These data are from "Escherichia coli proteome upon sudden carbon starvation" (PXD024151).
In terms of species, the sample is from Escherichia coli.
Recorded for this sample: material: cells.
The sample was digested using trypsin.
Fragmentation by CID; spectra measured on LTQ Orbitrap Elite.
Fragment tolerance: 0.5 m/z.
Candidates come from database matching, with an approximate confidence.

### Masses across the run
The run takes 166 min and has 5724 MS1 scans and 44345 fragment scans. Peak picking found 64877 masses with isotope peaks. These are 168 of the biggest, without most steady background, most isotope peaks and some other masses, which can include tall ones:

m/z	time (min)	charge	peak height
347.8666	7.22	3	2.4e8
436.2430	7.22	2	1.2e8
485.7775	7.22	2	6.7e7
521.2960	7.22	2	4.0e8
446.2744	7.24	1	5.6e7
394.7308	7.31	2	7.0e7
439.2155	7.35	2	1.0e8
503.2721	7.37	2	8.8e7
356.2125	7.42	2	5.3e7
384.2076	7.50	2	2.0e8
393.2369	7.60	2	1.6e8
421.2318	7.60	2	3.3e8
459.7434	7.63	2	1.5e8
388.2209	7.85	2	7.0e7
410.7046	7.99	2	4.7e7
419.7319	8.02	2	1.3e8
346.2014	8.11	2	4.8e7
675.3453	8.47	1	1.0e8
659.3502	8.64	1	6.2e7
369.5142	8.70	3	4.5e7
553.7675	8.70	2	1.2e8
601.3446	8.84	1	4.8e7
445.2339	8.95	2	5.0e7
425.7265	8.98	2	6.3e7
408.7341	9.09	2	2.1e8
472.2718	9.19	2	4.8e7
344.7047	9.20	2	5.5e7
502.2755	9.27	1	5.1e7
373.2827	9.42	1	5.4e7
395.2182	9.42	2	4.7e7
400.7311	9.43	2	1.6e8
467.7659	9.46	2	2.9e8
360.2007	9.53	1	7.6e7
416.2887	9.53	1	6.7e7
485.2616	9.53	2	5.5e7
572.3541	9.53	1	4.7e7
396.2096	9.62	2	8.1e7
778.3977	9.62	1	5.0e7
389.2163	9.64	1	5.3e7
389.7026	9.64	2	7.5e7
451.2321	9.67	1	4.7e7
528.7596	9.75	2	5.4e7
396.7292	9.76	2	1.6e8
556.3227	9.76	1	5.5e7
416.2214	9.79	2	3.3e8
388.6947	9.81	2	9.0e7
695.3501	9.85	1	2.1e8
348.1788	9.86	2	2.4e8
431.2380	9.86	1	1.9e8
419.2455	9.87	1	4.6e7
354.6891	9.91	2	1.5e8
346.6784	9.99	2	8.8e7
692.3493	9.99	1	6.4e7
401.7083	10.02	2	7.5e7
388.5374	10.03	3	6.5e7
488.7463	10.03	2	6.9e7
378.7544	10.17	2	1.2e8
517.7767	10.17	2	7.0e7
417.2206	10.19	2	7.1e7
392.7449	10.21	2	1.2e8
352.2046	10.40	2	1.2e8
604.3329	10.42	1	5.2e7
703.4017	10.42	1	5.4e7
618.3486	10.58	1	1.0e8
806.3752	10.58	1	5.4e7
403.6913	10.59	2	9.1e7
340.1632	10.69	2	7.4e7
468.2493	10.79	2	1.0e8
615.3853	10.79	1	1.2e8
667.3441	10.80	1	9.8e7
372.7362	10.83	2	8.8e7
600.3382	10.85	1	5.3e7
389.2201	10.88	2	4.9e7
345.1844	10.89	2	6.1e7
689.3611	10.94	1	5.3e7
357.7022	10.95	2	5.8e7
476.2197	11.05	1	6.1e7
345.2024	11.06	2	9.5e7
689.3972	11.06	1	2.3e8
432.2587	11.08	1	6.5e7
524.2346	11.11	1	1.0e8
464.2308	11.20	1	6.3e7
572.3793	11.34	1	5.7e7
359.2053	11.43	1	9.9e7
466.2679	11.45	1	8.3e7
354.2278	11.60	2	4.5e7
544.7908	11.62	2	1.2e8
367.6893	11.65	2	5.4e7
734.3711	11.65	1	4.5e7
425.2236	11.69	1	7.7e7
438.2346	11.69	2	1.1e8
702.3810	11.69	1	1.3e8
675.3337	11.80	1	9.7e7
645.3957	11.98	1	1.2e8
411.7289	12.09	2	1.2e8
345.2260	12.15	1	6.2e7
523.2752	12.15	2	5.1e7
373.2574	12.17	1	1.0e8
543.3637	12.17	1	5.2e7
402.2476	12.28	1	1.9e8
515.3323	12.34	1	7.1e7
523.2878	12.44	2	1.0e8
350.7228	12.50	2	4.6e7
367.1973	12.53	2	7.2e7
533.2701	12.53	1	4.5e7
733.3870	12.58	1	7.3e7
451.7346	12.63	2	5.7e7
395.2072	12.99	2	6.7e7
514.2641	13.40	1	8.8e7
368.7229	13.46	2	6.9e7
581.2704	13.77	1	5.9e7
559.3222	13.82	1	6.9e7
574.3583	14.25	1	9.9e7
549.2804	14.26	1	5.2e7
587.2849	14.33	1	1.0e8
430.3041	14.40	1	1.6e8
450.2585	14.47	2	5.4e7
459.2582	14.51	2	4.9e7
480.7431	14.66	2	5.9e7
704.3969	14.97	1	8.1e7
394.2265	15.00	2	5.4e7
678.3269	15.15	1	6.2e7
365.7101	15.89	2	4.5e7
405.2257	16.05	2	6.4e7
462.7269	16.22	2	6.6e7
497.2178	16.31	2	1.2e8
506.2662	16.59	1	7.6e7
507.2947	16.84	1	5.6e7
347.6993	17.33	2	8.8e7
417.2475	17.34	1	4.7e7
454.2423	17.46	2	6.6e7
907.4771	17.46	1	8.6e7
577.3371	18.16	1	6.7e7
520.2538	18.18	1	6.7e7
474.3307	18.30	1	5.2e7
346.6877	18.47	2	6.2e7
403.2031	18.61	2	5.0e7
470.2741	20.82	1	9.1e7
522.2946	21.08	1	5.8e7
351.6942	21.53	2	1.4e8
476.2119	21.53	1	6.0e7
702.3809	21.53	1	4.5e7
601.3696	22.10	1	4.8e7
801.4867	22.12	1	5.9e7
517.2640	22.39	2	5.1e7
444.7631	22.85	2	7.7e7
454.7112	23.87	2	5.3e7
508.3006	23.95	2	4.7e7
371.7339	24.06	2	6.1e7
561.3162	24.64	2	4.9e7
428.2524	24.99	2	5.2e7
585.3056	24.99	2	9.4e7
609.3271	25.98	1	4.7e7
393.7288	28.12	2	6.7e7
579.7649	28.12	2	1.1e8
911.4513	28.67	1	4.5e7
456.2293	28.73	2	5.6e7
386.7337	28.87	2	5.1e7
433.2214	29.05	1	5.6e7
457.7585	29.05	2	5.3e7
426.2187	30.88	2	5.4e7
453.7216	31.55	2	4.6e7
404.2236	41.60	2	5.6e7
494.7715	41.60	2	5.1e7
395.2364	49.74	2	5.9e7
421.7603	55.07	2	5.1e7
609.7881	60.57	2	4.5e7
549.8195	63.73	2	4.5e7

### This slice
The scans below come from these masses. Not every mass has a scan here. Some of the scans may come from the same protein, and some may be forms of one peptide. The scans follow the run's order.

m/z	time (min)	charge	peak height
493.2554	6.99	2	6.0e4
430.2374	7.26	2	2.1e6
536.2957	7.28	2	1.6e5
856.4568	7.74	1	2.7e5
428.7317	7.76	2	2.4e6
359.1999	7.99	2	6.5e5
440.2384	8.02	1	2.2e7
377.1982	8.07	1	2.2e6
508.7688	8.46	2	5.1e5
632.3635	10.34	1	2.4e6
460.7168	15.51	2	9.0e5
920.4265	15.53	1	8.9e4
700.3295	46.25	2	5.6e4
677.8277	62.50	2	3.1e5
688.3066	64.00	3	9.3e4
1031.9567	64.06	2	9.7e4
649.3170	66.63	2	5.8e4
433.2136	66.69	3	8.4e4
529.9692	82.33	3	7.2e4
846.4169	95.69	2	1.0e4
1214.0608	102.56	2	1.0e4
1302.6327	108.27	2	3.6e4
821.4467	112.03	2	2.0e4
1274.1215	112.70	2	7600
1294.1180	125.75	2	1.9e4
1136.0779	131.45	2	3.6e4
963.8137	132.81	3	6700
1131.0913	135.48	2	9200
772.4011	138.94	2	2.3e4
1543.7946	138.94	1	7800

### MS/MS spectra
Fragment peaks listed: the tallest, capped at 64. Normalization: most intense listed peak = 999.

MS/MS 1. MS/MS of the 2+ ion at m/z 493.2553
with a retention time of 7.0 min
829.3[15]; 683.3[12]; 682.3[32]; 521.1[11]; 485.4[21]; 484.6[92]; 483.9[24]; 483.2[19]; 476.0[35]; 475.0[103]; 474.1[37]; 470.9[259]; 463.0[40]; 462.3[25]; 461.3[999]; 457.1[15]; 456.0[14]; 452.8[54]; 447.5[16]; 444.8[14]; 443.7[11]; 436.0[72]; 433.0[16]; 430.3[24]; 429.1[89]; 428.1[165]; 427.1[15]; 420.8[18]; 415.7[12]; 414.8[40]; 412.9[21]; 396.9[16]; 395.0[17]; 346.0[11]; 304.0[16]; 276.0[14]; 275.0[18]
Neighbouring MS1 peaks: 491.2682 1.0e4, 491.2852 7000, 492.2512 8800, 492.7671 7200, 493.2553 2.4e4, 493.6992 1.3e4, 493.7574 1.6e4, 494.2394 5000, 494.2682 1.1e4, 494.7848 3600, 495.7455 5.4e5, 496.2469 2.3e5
What each peak is:
682.3 → y6
484.6 → prec-18(2+)
Peptide: RM(ox)PPANQR
Probability: 90%
Could also be: none

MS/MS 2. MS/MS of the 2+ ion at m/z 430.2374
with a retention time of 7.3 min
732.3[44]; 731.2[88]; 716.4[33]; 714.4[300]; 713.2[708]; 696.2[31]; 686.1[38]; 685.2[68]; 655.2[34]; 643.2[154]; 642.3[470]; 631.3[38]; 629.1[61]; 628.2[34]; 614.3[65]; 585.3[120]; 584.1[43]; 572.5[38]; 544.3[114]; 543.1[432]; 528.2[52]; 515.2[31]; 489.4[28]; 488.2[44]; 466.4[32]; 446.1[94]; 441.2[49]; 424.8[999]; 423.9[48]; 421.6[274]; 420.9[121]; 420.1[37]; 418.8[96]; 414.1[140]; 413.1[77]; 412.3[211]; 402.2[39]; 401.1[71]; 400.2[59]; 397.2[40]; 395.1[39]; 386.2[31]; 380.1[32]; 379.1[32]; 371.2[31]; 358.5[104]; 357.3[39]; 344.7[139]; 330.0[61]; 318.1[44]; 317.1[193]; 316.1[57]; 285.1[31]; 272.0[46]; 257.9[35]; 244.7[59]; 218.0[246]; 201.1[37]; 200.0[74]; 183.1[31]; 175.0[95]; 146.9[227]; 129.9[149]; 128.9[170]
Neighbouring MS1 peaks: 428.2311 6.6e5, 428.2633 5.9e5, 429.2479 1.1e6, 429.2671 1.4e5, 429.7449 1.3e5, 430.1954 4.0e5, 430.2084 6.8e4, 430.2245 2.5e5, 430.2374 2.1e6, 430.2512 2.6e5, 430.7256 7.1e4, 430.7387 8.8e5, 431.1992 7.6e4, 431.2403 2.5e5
What each peak is:
146.9 → y1
218.0 → y2
317.1 → y3
446.1 → y4
285.1 → b2
414.1 → b3
543.1 → b4
642.3 → b5
713.2 → b6
696.2 → b6-17
386.2 → a3
515.2 → a4
128.9 → a1 or y1-18
544.3 → b4+i
643.2 → b5+i
714.4 → b6+i
Peptide: RQEEVAK
Probability: 99%
Could also be: none

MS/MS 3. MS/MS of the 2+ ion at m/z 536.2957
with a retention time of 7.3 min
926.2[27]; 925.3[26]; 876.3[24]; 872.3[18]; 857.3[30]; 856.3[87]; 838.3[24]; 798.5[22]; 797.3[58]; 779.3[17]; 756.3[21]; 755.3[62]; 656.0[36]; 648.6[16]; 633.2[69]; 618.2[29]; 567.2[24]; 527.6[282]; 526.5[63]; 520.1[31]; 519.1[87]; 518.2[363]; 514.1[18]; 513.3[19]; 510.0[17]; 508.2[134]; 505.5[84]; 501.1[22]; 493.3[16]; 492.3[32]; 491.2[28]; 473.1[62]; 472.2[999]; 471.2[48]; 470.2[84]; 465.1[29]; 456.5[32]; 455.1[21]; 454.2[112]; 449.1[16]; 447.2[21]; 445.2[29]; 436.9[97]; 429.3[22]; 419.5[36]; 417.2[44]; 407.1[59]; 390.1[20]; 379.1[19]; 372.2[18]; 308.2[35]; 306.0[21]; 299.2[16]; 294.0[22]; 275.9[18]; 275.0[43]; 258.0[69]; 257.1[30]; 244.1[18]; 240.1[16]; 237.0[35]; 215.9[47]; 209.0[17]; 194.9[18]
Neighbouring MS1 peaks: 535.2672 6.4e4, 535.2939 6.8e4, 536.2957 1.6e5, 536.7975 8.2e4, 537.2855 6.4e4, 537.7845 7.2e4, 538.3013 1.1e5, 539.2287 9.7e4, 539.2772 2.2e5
What each peak is:
275.0 → y2
618.2 → y5
755.3 → y6
856.3 → y7
215.9 → b2
454.2 → b4
567.2 → b5
797.3 → b7
925.3 → b8
257.1 → y2-18
258.0 → y2-17
838.3 → y7-18
455.1 → b4+i
756.3 → y6+i
798.5 → b7+i
857.3 → y7+i
Peptide: SKTHLTEQK
Probability: 99%
Could also be: none

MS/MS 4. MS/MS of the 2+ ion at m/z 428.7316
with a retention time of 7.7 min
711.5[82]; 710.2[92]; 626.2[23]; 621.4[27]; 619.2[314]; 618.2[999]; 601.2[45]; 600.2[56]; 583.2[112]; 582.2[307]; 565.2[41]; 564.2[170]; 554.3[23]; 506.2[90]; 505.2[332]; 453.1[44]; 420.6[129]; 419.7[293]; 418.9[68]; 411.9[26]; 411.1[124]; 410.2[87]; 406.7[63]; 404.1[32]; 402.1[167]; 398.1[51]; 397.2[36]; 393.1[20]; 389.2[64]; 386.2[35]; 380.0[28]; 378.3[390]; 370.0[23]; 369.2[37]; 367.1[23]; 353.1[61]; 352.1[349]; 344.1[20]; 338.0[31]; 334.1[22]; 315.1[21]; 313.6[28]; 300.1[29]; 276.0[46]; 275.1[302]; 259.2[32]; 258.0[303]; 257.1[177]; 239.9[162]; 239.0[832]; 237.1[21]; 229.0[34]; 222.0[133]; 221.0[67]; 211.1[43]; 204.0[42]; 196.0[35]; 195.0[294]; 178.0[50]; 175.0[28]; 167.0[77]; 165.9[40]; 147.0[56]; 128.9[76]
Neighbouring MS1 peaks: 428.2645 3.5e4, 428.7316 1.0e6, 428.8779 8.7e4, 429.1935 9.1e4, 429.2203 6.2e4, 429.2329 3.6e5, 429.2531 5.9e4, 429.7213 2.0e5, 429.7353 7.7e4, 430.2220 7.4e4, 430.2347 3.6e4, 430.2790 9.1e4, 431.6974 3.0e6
Compared with scan 3, the neutral mass is about 215.13 Da lighter. The peaks in common include that scan's y2 and y5. Moved by the same mass: scan 3's b4 to 239.0 (b2 here), b5 to 352.1 (b3 here), b7 to 582.2 (b5 here), b8 to 710.2 (b6 here).
What each peak is:
147.0 → y1
275.1 → y2
404.1 → y3
505.2 → y4
618.2 → y5
378.3 → y6(2+)
239.0 → b2
352.1 → b3
453.1 → b4
582.2 → b5
710.2 → b6
257.1 → y2-18
258.0 → y2-17
386.2 → y3-18
600.2 → y5-18
221.0 → b2-18
222.0 → b2-17
334.1 → b3-18
564.2 → b5-18
211.1 → a2
419.7 → prec-18(2+)
353.1 → b3+i
506.2 → y4+i
565.2 → b5-18+i
583.2 → b5+i
619.2 → y5+i
Peptide: THLTEQK
Probability: 99%
Could also be: none

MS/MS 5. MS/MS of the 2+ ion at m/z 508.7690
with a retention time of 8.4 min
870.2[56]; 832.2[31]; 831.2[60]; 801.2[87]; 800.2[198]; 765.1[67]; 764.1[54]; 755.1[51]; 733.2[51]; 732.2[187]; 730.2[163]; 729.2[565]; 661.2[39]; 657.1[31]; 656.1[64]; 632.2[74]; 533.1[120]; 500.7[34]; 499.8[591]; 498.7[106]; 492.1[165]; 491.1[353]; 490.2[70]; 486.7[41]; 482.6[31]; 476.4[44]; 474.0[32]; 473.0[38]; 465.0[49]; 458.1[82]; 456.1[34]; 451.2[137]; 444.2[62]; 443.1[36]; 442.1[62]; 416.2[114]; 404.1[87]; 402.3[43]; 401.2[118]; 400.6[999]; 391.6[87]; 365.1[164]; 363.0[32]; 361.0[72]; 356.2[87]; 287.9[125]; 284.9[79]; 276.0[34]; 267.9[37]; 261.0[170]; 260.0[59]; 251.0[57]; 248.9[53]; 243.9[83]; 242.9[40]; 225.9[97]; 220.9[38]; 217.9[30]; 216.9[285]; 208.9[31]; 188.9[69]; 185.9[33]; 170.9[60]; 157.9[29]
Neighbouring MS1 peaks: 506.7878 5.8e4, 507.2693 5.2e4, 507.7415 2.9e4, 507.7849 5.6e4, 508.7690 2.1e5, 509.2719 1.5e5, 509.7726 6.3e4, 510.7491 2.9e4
What each peak is:
276.0 → y2
404.1 → y3
533.1 → y4
632.2 → y5
729.2 → y6
365.1 → y6(2+)
800.2 → y7
400.6 → y7(2+)
458.1 → y8(2+)
216.9 → b2
287.9 → b3
870.2 → b8
356.2 → y6-18(2+)
391.6 → y7-18(2+)
188.9 → a2
260.0 → a3
499.8 → prec-18(2+)
730.2 → y6+i
801.2 → y7+i
Peptide: TDAPVEKEK
Probability: 99%
Could also be: none

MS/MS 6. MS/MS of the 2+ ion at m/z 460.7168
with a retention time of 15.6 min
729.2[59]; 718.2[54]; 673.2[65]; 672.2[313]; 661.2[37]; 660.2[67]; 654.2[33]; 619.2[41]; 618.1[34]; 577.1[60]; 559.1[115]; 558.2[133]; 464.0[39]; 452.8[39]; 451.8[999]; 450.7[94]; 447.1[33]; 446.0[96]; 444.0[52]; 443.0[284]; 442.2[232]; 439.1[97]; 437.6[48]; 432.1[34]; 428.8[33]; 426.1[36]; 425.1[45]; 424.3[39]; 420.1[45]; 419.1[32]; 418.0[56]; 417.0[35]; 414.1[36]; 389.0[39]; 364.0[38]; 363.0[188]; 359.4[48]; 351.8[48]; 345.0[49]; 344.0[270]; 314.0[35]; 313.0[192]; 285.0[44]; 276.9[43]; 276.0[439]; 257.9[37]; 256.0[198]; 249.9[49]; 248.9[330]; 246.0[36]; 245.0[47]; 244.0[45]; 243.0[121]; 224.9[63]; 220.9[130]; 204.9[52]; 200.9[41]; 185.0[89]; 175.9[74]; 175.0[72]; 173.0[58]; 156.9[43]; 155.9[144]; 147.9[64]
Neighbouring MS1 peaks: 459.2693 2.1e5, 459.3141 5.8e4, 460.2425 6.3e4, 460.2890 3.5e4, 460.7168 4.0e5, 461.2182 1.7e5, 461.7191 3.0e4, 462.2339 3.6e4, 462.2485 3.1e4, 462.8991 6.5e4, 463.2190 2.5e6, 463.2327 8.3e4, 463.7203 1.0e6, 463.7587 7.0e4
What each peak is:
155.9 → y1
243.0 → y2
344.0 → y3
558.2 → y5
672.2 → y6
248.9 → b2
363.0 → b3
464.0 → b4
577.1 → b5
224.9 → y2-18
439.1 → y4-18
654.2 → y6-18
446.0 → b4-18
660.2 → b6-18
220.9 → a2
451.8 → prec-18(2+)
364.0 → b3+i
447.1 → b4-18+i
673.2 → y6+i
Peptide: (pyro)-QHNTLTSH
Probability: 99%
Could also be: none

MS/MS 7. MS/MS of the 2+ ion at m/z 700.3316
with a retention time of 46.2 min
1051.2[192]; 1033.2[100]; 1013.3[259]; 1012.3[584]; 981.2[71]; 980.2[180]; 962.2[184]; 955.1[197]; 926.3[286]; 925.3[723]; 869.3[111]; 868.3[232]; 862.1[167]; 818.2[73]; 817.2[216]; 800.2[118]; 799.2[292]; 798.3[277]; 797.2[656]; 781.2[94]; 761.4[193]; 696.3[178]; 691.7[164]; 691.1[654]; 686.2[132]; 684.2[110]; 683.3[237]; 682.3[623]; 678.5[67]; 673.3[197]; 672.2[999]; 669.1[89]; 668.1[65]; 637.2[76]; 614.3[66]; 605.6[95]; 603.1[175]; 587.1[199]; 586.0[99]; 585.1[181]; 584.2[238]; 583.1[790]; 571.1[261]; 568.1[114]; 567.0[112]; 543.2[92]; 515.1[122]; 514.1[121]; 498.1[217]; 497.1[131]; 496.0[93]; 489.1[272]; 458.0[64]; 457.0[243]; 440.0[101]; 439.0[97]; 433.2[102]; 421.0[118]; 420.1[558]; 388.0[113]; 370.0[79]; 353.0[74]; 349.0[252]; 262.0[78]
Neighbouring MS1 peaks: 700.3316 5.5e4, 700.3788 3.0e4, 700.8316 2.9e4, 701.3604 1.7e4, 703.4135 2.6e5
What each peak is:
262.0 → y2
349.0 → y3
420.1 → y4
583.1 → y5
696.3 → y6
797.2 → y7
868.3 → y8
925.3 → y9
1012.3 → y10
614.3 → y12(2+)
388.0 → b4
603.1 → b7
817.2 → b9
980.2 → b10
1051.2 → b11
370.0 → b4-18
457.0 → b5-18
514.1 → b6-18
515.1 → b6-17
686.2 → b8-18
799.2 → b9-18
962.2 → b10-18
1033.2 → b11-18
691.1 → prec-18(2+)
421.0 → y4+i
584.2 → y5+i
798.3 → y7+i
818.2 → b9+i
869.3 → y8+i
926.3 → y9+i
981.2 → b10+i
1013.3 → y10+i
Peptide: N(deam)GSQSGATLYASSR
Probability: 98%
Could also be: none

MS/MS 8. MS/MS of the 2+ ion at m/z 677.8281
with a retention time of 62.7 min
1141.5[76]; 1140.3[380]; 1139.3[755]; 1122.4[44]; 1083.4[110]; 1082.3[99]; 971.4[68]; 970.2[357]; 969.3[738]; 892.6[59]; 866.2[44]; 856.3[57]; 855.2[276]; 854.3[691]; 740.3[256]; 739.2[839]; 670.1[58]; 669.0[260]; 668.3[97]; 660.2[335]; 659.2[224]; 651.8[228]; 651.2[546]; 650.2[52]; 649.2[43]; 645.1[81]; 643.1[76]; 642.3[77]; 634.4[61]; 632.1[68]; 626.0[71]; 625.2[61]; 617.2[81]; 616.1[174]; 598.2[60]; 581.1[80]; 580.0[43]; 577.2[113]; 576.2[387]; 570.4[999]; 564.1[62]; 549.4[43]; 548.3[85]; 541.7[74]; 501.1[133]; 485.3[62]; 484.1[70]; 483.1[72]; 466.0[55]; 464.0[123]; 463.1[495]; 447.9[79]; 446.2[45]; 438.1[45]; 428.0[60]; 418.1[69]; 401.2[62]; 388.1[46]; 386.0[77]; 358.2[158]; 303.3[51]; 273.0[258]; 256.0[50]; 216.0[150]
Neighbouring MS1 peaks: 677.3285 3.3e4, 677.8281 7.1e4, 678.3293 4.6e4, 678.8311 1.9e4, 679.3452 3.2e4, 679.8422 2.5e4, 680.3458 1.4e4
What each peak is:
463.1 → y3
576.2 → y4
739.2 → y5
854.3 → y6
969.3 → y7
1082.3 → y8
541.7 → y8(2+)
1139.3 → y9
570.4 → y9(2+)
216.0 → b2
273.0 → b3
386.0 → b4
501.1 → b5
616.1 → b6
1122.4 → y9-17
256.0 → b3-17
483.1 → b5-18
598.2 → b6-18
358.2 → a4
669.0 → prec-18(2+)
464.0 → y3+i
577.2 → y4+i
617.2 → b6+i
740.3 → y5+i
855.2 → y6+i
970.2 → y7+i
1140.3 → y9+i
Peptide: SQGLDDYIC(cam)KR
Probability: 99%
Could also be: none

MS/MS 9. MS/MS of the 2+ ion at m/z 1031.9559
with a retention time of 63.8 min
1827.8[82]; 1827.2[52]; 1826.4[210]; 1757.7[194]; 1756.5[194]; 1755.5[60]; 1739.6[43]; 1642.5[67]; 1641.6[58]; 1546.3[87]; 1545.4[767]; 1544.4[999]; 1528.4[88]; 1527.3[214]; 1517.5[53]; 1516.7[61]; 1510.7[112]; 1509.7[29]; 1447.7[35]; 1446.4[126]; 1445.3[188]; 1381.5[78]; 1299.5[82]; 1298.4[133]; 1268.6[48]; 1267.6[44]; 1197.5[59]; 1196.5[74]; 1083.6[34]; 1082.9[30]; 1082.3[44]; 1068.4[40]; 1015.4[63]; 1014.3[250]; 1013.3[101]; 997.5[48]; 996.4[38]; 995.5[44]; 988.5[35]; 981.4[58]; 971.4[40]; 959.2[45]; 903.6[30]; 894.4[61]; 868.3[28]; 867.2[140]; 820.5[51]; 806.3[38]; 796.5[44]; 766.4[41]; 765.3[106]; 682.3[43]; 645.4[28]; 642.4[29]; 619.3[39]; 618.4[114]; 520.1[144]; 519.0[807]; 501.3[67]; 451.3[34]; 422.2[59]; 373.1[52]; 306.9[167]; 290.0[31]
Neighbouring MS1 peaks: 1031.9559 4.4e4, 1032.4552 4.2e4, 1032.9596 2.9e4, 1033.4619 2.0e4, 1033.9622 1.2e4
What each peak is:
306.9 → y2
519.0 → y4
618.4 → y5
765.3 → y6
894.4 → y7
995.5 → y8
1082.3 → y9
1196.5 → y10
1267.6 → y11
1381.5 → y12
1510.7 → y13
1755.5 → y15
1826.4 → y16
867.2 → b8
981.4 → b9
1068.4 → b10
1298.4 → b12
1445.3 → b13
1544.4 → b14
1756.5 → b16
1527.3 → b14-17
1739.6 → b16-17
520.1 → y4+i
619.3 → y5+i
766.4 → y6+i
868.3 → b8+i
1197.5 → y10+i
1299.5 → b12+i
1446.4 → b13+i
1528.4 → b14-17+i
1545.4 → b14+i
Peptide: HVANMENANSTEFVPDC(cam)K
Probability: 99%
Could also be: none

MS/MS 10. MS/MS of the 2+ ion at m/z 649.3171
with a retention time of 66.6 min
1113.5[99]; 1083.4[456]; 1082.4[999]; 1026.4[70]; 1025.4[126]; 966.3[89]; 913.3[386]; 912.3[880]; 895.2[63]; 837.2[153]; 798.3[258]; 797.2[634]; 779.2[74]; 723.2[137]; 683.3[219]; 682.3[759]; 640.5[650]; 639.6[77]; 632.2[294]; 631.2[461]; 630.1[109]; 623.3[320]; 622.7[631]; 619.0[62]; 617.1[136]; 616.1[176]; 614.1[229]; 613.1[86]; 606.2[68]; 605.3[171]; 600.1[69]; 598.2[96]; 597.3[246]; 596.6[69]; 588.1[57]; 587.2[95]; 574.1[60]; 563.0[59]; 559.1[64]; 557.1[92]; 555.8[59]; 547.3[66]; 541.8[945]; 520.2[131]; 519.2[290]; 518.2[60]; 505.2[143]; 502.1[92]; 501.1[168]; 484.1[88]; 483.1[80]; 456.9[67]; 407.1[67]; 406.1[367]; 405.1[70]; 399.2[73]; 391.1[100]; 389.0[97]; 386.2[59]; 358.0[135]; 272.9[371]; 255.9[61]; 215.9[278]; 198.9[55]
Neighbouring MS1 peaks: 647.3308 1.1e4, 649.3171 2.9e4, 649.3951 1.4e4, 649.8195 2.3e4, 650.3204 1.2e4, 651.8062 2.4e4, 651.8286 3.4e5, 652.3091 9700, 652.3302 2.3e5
Against scan 8, the neutral mass is about 57.02 Da lighter. The peaks in common include that scan's b2, b3, b4, b5 and b6. Shifted by that mass: scan 8's y3 to 406.1, y4 to 519.2, y5 to 682.3, y6 to 797.2, y7 to 912.3.
What each peak is:
406.1 → y3
519.2 → y4
682.3 → y5
797.2 → y6
399.2 → y6(2+)
912.3 → y7
1025.4 → y8
1082.4 → y9
541.8 → y9(2+)
215.9 → b2
272.9 → b3
386.2 → b4
501.1 → b5
616.1 → b6
779.2 → b7
389.0 → y3-17
895.2 → y7-17
596.6 → y10-18(2+)
198.9 → b2-17
255.9 → b3-17
483.1 → b5-18
484.1 → b5-17
358.0 → a4
640.5 → prec-18(2+)
407.1 → y3+i
520.2 → y4+i
683.3 → y5+i
798.3 → y6+i
913.3 → y7+i
1026.4 → y8+i
1083.4 → y9+i
Peptide: SQGLDDYICKR
Probability: 99%
Could also be: none

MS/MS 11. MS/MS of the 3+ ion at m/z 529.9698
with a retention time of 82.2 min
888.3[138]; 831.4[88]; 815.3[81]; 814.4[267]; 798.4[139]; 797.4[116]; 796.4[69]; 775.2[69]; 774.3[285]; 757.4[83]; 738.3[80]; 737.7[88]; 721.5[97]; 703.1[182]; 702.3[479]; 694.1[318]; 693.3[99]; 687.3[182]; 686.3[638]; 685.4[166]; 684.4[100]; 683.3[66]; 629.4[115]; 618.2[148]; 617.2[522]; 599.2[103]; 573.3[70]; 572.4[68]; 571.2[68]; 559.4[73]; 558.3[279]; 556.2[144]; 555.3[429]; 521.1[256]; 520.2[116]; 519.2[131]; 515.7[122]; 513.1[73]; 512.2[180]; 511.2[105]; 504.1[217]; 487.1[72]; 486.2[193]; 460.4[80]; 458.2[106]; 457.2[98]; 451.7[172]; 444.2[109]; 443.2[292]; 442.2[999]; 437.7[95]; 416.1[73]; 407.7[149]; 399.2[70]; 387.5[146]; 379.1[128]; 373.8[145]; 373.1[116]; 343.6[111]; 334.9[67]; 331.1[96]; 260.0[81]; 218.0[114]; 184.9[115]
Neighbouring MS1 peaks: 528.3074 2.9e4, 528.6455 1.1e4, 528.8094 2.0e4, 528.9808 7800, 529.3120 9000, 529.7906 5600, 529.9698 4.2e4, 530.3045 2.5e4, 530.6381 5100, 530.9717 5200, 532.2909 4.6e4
What each peak is:
218.0 → y2
331.1 → y3
444.2 → y4
558.3 → y5
686.3 → y6
757.4 → y7
814.4 → y8
702.3 → y13(2+)
737.7 → y14(2+)
184.9 → b2
774.3 → b7
831.4 → b8
416.1 → b8(2+)
451.7 → b9(2+)
515.7 → b10(2+)
573.3 → b11(2+)
721.5 → b14(2+)
797.4 → y8-17
629.4 → b12(2+) or y12-18(2+)
559.4 → y5+i
687.3 → y6+i
775.2 → b7+i
815.3 → y8+i
Peptide: LAQKDFAGAQNLLAK
Probability: 99%
Could also be: none

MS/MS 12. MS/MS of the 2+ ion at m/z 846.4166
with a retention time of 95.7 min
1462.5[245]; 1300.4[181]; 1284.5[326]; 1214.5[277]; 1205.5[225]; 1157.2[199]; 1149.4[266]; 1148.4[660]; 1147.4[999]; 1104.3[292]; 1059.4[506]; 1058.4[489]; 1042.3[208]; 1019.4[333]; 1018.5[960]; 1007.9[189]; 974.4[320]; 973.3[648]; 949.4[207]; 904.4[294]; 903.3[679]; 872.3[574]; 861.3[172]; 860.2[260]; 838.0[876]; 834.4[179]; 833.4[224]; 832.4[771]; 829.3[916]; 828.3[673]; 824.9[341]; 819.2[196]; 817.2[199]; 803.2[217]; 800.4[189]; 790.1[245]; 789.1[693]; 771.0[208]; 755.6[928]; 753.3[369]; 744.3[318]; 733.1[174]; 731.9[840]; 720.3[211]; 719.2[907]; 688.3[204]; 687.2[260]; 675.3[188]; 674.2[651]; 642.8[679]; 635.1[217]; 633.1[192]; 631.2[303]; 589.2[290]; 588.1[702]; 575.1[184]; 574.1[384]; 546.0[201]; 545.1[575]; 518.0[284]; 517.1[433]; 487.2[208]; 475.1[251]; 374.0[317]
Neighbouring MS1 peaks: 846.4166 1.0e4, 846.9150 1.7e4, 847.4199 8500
What each peak is:
374.0 → y3
487.2 → y4
588.1 → y5
719.2 → y6
832.4 → y7
903.3 → y8
1018.5 → y9
1147.4 → y10
574.1 → y10(2+)
1284.5 → y11
642.8 → y11(2+)
545.1 → b5
674.2 → b6
789.1 → b7
860.2 → b8
973.3 → b9
1104.3 → b10
1205.5 → b11
1300.4 → b12-18
517.1 → a5
546.0 → b5+i
589.2 → y5+i
675.3 → b6+i
720.3 → y6+i
790.1 → b7+i
833.4 → y7+i
861.3 → b8+i
904.4 → y8+i
974.4 → b9+i
1019.4 → y9+i
1148.4 → y10+i
Peptide: (pyro)-QAPQHEDALMTLAQR
Probability: 99%
Could also be: none

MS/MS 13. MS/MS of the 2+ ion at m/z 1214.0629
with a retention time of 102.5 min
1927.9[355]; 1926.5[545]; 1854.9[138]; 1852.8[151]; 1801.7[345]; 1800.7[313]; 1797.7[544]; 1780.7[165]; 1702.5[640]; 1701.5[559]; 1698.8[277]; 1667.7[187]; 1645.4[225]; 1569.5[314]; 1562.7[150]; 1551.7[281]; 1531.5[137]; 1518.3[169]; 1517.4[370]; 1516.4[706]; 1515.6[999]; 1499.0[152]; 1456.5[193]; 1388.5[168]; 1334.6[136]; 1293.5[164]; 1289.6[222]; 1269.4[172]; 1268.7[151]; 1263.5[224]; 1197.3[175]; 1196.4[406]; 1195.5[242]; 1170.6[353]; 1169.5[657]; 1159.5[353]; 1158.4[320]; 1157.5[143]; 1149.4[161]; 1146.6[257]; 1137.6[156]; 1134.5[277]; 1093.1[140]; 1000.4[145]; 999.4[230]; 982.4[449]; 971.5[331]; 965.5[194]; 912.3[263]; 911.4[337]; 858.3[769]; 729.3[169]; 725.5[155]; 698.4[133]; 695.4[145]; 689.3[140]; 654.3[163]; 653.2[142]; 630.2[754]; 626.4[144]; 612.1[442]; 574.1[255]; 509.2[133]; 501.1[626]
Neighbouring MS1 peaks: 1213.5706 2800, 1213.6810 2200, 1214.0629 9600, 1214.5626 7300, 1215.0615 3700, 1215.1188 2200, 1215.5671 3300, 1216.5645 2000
What each peak is:
501.1 → y4
630.2 → y5
729.3 → y6
858.3 → y7
971.5 → y8
1134.5 → y9
1263.5 → y10
1334.6 → y11
1562.7 → y13
1149.4 → y19(2+)
1293.5 → b11
1456.5 → b12
1569.5 → b13
1698.8 → b14
1797.7 → b15
1926.5 → b16
1551.7 → b13-18
1780.7 → b15-17
1093.1 → y18(2+) or b9
Peptide: ELAFEQM(ox)NNAEYIEVEPEQK
Probability: 99%
Could also be: none

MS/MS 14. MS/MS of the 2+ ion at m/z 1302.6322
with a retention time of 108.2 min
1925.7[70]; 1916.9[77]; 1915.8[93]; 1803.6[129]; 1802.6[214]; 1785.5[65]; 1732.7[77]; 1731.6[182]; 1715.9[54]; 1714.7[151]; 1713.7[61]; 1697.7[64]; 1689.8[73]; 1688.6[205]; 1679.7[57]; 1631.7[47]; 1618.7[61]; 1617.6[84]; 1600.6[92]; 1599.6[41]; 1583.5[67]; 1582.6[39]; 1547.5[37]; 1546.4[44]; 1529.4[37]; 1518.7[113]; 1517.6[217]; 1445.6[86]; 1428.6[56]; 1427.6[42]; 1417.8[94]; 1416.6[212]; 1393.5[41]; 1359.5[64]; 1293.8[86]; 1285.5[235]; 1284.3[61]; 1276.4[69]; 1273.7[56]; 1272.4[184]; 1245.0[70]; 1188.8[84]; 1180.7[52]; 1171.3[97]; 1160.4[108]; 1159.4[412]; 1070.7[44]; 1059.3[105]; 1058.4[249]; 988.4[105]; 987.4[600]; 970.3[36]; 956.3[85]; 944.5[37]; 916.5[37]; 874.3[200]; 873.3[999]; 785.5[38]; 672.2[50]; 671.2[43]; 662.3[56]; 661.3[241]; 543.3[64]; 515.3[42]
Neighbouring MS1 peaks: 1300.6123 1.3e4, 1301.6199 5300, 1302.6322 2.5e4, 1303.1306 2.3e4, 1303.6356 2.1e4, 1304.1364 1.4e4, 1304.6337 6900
What each peak is:
661.3 → y5
873.3 → y7
987.4 → y8
1058.4 → y9
1159.4 → y10
1272.4 → y11
1359.5 → y12
1416.6 → y13
1517.6 → y14
1631.7 → y15
1688.6 → y16
1802.6 → y17
1915.8 → y18
1188.8 → y22(2+)
916.5 → b8
1445.6 → b14
1617.6 → b16
1731.6 → b17
970.3 → y8-17
672.2 → b6-17
956.3 → b9-17
1171.3 → b11-17
1427.6 → b14-18
1428.6 → b14-17
1599.6 → b16-18
1600.6 → b16-17
1713.7 → b17-18
1714.7 → b17-17
1925.7 → b19-18
1293.8 → prec-18(2+)
662.3 → y5+i
874.3 → y7+i
988.4 → y8+i
1417.8 → y13+i
1518.7 → y14+i
1618.7 → b16+i
1689.8 → y16+i
1732.7 → b17+i
1803.6 → y17+i
1916.9 → y18+i
Peptide: QVQGFEINGNTGSLTANPDC(cam)VINR
Probability: 99%
Could also be: none

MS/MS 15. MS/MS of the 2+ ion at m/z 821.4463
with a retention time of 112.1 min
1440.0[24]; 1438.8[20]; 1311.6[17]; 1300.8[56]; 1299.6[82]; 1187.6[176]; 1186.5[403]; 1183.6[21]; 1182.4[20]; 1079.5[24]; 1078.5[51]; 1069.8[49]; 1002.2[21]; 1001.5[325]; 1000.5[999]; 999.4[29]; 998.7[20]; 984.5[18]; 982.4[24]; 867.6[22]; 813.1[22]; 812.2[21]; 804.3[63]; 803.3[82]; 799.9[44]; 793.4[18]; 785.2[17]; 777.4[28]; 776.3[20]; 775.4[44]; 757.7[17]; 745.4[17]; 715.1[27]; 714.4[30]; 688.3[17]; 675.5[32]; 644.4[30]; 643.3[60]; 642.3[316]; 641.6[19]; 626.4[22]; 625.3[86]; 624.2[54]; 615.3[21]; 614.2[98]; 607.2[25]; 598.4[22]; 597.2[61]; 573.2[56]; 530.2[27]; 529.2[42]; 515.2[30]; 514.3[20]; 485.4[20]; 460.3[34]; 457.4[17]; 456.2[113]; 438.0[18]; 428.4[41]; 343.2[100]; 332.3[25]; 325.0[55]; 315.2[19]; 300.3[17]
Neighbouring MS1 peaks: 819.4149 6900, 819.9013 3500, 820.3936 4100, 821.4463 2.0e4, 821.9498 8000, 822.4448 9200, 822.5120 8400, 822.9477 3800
What each peak is:
332.3 → y3
460.3 → y4
573.2 → y5
775.4 → y7
1000.5 → y9
1186.5 → y10
1299.6 → y11
714.4 → y12(2+)
343.2 → b3
456.2 → b4
642.3 → b5
867.6 → b7
1182.4 → b10
1438.8 → b12
325.0 → b3-18
624.2 → b5-18
625.3 → b5-17
428.4 → a4
614.2 → a5
643.3 → b5+i
776.3 → y7+i
1001.5 → y9+i
1187.6 → y10+i
Peptide: ITQIWPQMALQQGK
Probability: 99%
Could also be: none

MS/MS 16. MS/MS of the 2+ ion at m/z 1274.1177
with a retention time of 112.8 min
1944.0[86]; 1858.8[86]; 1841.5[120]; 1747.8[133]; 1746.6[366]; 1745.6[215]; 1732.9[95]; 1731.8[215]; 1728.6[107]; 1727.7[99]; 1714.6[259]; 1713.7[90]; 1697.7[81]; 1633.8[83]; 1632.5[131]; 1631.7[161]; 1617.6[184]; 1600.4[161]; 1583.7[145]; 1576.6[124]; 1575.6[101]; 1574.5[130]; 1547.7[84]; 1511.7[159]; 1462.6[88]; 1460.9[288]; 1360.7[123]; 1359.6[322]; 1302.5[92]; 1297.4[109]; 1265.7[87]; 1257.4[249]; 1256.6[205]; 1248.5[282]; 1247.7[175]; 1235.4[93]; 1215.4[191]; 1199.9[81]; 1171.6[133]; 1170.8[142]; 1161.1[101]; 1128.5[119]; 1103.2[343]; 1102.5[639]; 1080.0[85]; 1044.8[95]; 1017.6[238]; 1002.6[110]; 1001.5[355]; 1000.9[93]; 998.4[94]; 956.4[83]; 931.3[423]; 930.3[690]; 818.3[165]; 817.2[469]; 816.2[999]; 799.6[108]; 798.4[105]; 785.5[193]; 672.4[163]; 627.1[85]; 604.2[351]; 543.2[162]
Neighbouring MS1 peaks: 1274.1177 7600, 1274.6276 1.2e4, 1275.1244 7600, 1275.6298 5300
Compared with scan 14, the neutral mass is about 57.03 Da lighter. Shared peaks include that scan's b16 and b17. Shifted by that mass: scan 14's y5 to 604.2, y7 to 816.2, y8 to 930.3, y9 to 1001.5, y10 to 1102.5.
What each peak is:
604.2 → y5
816.2 → y7
930.3 → y8
1001.5 → y9
1102.5 → y10
1215.4 → y11
1302.5 → y12
1359.6 → y13
1574.5 → y15
1631.7 → y16
1745.6 → y17
1858.8 → y18
1617.6 → b16
1731.8 → b17
1727.7 → y17-18
543.2 → b5-17
672.4 → b6-17
956.4 → b9-17
1713.7 → b17-18
1714.6 → b17-17
817.2 → y7+i
931.3 → y8+i
1002.6 → y9+i
1360.7 → y13+i
1575.6 → y15+i
1632.5 → y16+i
1728.6 → y17-18+i
1732.9 → b17+i
Peptide: QVQGFEINGNTGSLTANPDCVINR
Probability: 99%
Could also be: none

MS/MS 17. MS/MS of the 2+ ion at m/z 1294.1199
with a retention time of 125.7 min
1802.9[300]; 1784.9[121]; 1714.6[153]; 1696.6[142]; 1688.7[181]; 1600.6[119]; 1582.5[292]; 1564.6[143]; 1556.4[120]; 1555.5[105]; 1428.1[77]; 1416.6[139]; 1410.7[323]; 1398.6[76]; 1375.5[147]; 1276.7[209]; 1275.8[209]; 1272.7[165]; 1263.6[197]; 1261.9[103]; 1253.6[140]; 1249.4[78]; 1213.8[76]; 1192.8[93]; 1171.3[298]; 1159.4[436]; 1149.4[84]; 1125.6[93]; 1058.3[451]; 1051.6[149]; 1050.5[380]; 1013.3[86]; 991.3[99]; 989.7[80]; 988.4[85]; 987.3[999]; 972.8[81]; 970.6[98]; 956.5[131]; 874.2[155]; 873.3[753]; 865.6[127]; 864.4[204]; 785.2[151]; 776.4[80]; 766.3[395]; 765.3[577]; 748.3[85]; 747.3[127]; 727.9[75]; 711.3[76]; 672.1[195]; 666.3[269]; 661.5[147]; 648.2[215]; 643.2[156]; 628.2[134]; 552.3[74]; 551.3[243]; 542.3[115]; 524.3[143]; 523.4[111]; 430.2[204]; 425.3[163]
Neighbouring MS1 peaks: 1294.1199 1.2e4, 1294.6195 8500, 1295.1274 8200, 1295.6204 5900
Compared with scan 14, this peptide measures about 17.02 Da lighter. Recurring here: that scan's y7, y8, y9, y10, y13, y16 and y17. Moved by the same mass: that scan's b16 to 1600.6, b17 to 1714.6.
What each peak is:
776.4 → y6
873.3 → y7
987.3 → y8
1058.3 → y9
1159.4 → y10
1416.6 → y13
1688.7 → y16
1802.9 → y17
672.1 → b6
785.2 → b7
956.5 → b9
1171.3 → b11
1600.6 → b16
1714.6 → b17
643.2 → y5-18
1398.6 → y13-18
1696.6 → b17-18
874.2 → y7+i
988.4 → y8+i
Peptide: (pyro)-QVQGFEINGNTGSLTANPDC(cam)VINR
Probability: 99%
Could also be: none

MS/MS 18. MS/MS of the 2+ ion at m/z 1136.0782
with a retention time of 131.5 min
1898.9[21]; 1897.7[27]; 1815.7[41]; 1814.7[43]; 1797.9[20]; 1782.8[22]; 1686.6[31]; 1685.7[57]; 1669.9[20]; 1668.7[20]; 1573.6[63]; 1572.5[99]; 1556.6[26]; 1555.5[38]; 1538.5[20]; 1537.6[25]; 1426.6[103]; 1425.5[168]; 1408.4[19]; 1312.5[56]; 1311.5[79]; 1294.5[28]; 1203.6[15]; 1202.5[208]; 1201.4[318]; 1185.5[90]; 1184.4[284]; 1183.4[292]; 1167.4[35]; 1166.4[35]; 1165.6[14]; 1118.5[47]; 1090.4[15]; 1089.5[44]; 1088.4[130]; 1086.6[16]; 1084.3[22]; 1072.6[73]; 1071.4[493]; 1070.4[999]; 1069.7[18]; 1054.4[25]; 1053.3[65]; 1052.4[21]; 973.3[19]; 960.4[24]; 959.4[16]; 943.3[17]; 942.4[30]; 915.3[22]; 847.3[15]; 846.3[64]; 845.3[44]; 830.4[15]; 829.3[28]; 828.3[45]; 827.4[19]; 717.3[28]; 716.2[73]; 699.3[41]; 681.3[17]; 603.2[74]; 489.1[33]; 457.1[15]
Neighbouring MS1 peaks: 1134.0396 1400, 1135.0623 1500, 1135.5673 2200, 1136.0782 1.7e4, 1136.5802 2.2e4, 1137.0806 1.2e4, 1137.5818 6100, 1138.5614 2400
What each peak is:
489.1 → y4
603.2 → y5
716.2 → y6
845.3 → y7
973.3 → y8
1070.4 → y9
1183.4 → y10
1311.5 → y11
1425.5 → y12
1572.5 → y13
1685.7 → y14
1814.7 → y15
457.1 → b5
846.3 → b8
960.4 → b9
1088.4 → b10
1201.4 → b11
1426.6 → b13
1782.8 → b16
1897.7 → b17
1052.4 → y9-18
1053.3 → y9-17
1166.4 → y10-17
1294.5 → y11-17
1797.9 → y15-17
681.3 → b7-18
942.4 → b9-18
1537.6 → b14-18
717.3 → y6+i
847.3 → b8+i
1054.4 → y9-17+i
1071.4 → y9+i
1089.5 → b10+i
1202.5 → b11+i
1312.5 → y11+i
1573.6 → y13+i
1686.6 → y14+i
1815.7 → y15+i
1898.9 → b17+i
Peptide: TGQAVELFNQLPQELNDAQR
Probability: 99%
Could also be: none

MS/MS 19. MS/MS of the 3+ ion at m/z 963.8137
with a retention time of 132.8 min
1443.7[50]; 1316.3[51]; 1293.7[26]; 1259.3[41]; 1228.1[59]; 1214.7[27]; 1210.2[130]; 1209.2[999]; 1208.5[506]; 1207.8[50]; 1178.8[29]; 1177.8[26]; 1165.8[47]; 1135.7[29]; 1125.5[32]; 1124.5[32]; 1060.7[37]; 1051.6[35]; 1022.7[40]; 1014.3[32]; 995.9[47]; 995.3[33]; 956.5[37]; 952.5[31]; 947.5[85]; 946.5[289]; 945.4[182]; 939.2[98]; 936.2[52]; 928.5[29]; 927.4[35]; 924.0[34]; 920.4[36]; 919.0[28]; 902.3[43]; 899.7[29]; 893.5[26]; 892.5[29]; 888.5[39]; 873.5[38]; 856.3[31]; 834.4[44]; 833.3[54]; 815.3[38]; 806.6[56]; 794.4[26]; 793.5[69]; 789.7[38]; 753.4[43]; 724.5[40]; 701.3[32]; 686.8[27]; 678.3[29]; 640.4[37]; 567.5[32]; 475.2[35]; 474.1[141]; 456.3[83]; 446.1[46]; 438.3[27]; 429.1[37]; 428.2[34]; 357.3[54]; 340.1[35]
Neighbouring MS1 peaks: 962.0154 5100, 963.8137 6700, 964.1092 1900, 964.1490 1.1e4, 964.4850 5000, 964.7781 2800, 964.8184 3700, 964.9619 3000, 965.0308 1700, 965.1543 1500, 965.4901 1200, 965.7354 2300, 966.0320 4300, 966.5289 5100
What each peak is:
939.2 → y16(2+)
1124.5 → y19(2+)
1208.5 → y21(2+)
474.1 → b5
456.3 → b5-18
753.4 → b8-18
475.2 → b5+i
Peptide: SATDVPAEELPDSEM(ox)FLLGRPMLQAR
Probability: 60%
Could also be: SATDVPAEELPDSEMFLLGRPM(ox)LQAR, 25%
Same sequence; the site is what is uncertain.

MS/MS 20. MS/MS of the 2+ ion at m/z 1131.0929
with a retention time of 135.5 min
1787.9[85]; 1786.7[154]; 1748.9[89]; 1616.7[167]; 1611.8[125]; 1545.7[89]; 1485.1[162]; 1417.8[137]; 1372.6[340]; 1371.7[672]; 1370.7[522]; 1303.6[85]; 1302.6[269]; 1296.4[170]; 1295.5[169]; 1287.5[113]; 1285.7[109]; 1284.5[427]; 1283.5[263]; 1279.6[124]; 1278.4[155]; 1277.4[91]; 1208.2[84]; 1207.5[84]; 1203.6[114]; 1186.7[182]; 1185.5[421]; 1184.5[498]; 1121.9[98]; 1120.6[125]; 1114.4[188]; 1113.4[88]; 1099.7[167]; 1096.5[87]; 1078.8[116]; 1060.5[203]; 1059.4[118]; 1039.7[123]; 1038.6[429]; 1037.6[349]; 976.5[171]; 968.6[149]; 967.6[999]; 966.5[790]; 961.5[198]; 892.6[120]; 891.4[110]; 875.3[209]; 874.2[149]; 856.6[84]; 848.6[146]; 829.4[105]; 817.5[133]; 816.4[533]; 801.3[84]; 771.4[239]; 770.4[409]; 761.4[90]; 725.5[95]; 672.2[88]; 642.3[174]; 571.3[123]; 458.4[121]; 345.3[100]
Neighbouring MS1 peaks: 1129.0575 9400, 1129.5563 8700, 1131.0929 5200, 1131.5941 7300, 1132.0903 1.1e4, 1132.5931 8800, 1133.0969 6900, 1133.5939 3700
What each peak is:
571.3 → y5
642.3 → y6
770.4 → y8
966.5 → y10
1037.6 → y11
1184.5 → y12
1283.5 → y13
1370.7 → y14
1611.8 → y16
891.4 → b8
1295.5 → b12
874.2 → b8-17
1059.4 → b10-18
1060.5 → b10-17
1277.4 → b12-18
1278.4 → b12-17
1786.7 → b18-17
1121.9 → prec-18(2+)
771.4 → y8+i
1185.5 → y12+i
1279.6 → b12-17+i
1296.4 → b12+i
1787.9 → b18-17+i
Peptide: MTDSNTQLSVM(ox)APVGAALLGLR
Probability: 99%
Could also be: none

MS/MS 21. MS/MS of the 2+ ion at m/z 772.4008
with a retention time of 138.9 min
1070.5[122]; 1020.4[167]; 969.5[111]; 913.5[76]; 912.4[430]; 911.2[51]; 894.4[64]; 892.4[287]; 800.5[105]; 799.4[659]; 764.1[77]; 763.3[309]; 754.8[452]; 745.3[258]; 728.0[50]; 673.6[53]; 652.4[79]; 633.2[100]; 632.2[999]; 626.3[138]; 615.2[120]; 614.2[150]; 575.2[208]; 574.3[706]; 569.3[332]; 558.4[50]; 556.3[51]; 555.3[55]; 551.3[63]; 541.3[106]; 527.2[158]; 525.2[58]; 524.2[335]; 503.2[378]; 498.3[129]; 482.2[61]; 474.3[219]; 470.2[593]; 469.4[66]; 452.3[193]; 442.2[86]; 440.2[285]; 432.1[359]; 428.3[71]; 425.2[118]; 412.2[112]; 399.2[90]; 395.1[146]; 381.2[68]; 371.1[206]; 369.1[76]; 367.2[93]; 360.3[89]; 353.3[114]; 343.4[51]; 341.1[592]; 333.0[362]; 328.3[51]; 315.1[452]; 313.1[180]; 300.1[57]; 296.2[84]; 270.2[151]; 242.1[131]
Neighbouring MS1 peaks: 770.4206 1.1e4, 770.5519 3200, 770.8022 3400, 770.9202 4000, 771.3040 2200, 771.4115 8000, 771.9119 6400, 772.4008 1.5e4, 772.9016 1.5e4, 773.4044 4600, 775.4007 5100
What each peak is:
474.3 → y4
575.2 → y5
632.2 → y6
745.3 → y7
892.4 → y8
1020.4 → y9
395.1 → b4
524.2 → b5
652.4 → b6
799.4 → b7
912.4 → b8
969.5 → b9
1070.5 → b10
614.2 → y6-18
894.4 → b8-18
367.2 → a4
763.3 → prec-18(2+)
525.2 → b5+i
633.2 → y6+i
800.5 → b7+i
913.5 → b8+i
Peptide: (pyro)-QAVLEQFLGTNGQR
Probability: 99%
Could also be: none

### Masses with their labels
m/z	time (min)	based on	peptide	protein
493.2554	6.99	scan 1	RM(ox)PPANQR	rhlB
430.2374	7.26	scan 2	RQEEVAK	wzzE
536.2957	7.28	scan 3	SKTHLTEQK	rhlB
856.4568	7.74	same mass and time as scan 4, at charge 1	THLTEQK	rhlB
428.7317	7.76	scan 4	THLTEQK	rhlB
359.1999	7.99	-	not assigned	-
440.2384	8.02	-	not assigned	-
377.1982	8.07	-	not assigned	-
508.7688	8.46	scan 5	TDAPVEKEK	tsgA
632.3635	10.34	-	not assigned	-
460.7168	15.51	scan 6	(pyro)-QHNTLTSH	tsgA
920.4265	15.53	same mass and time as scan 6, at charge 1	(pyro)-QHNTLTSH	tsgA
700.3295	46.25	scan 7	N(deam)GSQSGATLYASSR	lpoA
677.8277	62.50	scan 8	SQGLDDYIC(cam)KR	pyrG
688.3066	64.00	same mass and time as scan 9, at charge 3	HVANMENANSTEFVPDC(cam)K	pyrG
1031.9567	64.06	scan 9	HVANMENANSTEFVPDC(cam)K	pyrG
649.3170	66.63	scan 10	SQGLDDYICKR	pyrG
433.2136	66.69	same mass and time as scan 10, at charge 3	SQGLDDYICKR	pyrG
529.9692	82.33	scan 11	LAQKDFAGAQNLLAK	lpoA
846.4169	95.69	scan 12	(pyro)-QAPQHEDALMTLAQR	otsB
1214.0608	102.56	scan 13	ELAFEQM(ox)NNAEYIEVEPEQK	rhlB
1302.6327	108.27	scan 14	QVQGFEINGNTGSLTANPDC(cam)VINR	lpoA
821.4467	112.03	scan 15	ITQIWPQMALQQGK	otsB
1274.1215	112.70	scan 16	QVQGFEINGNTGSLTANPDCVINR	lpoA
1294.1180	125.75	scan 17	(pyro)-QVQGFEINGNTGSLTANPDC(cam)VINR	lpoA
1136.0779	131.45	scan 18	TGQAVELFNQLPQELNDAQR	lpoA
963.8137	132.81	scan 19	SATDVPAEELPDSEM(ox)FLLGRPMLQAR (site uncertain)	wzzE
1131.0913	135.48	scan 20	MTDSNTQLSVM(ox)APVGAALLGLR	rnk
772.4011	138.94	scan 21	(pyro)-QAVLEQFLGTNGQR	coaA
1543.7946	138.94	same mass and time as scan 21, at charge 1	(pyro)-QAVLEQFLGTNGQR	coaA

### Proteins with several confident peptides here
- Scans 1, 3, 4 and 13: 4 peptides of ATP-dependent RNA helicase RhlB (rhlB, Q8XAT4). These scans cover residues 2-10, 185-192 and 207-226 of its 421 residues.
- Scans 2 and 19: 2 peptides of ECA polysaccharide chain length modulation protein (wzzE, P0AG01). These scans cover residues 211-217 and 242-267 of its 348 residues.
- Scans 5 and 6: 2 peptides of Protein TsgA (tsgA, P60778). These scans cover residues 195-203 and 386-393 of its 393 residues.
- Scans 7, 11, 14, 16, 17 and 18: 4 peptides of Penicillin-binding protein activator LpoA (lpoA, P45464). These scans cover residues 79-98, 110-124, 558-571 and 639-662 of its 678 residues.
- Scans 8, 9 and 10: 2 peptides of CTP synthase (pyrG, P0A7E7). These scans cover residues 253-263 and 392-409 of its 545 residues.
- Scans 12 and 15: 2 peptides of Trehalose-6-phosphate phosphatase (otsB, P31678). These scans cover residues 135-163 of its 266 residues.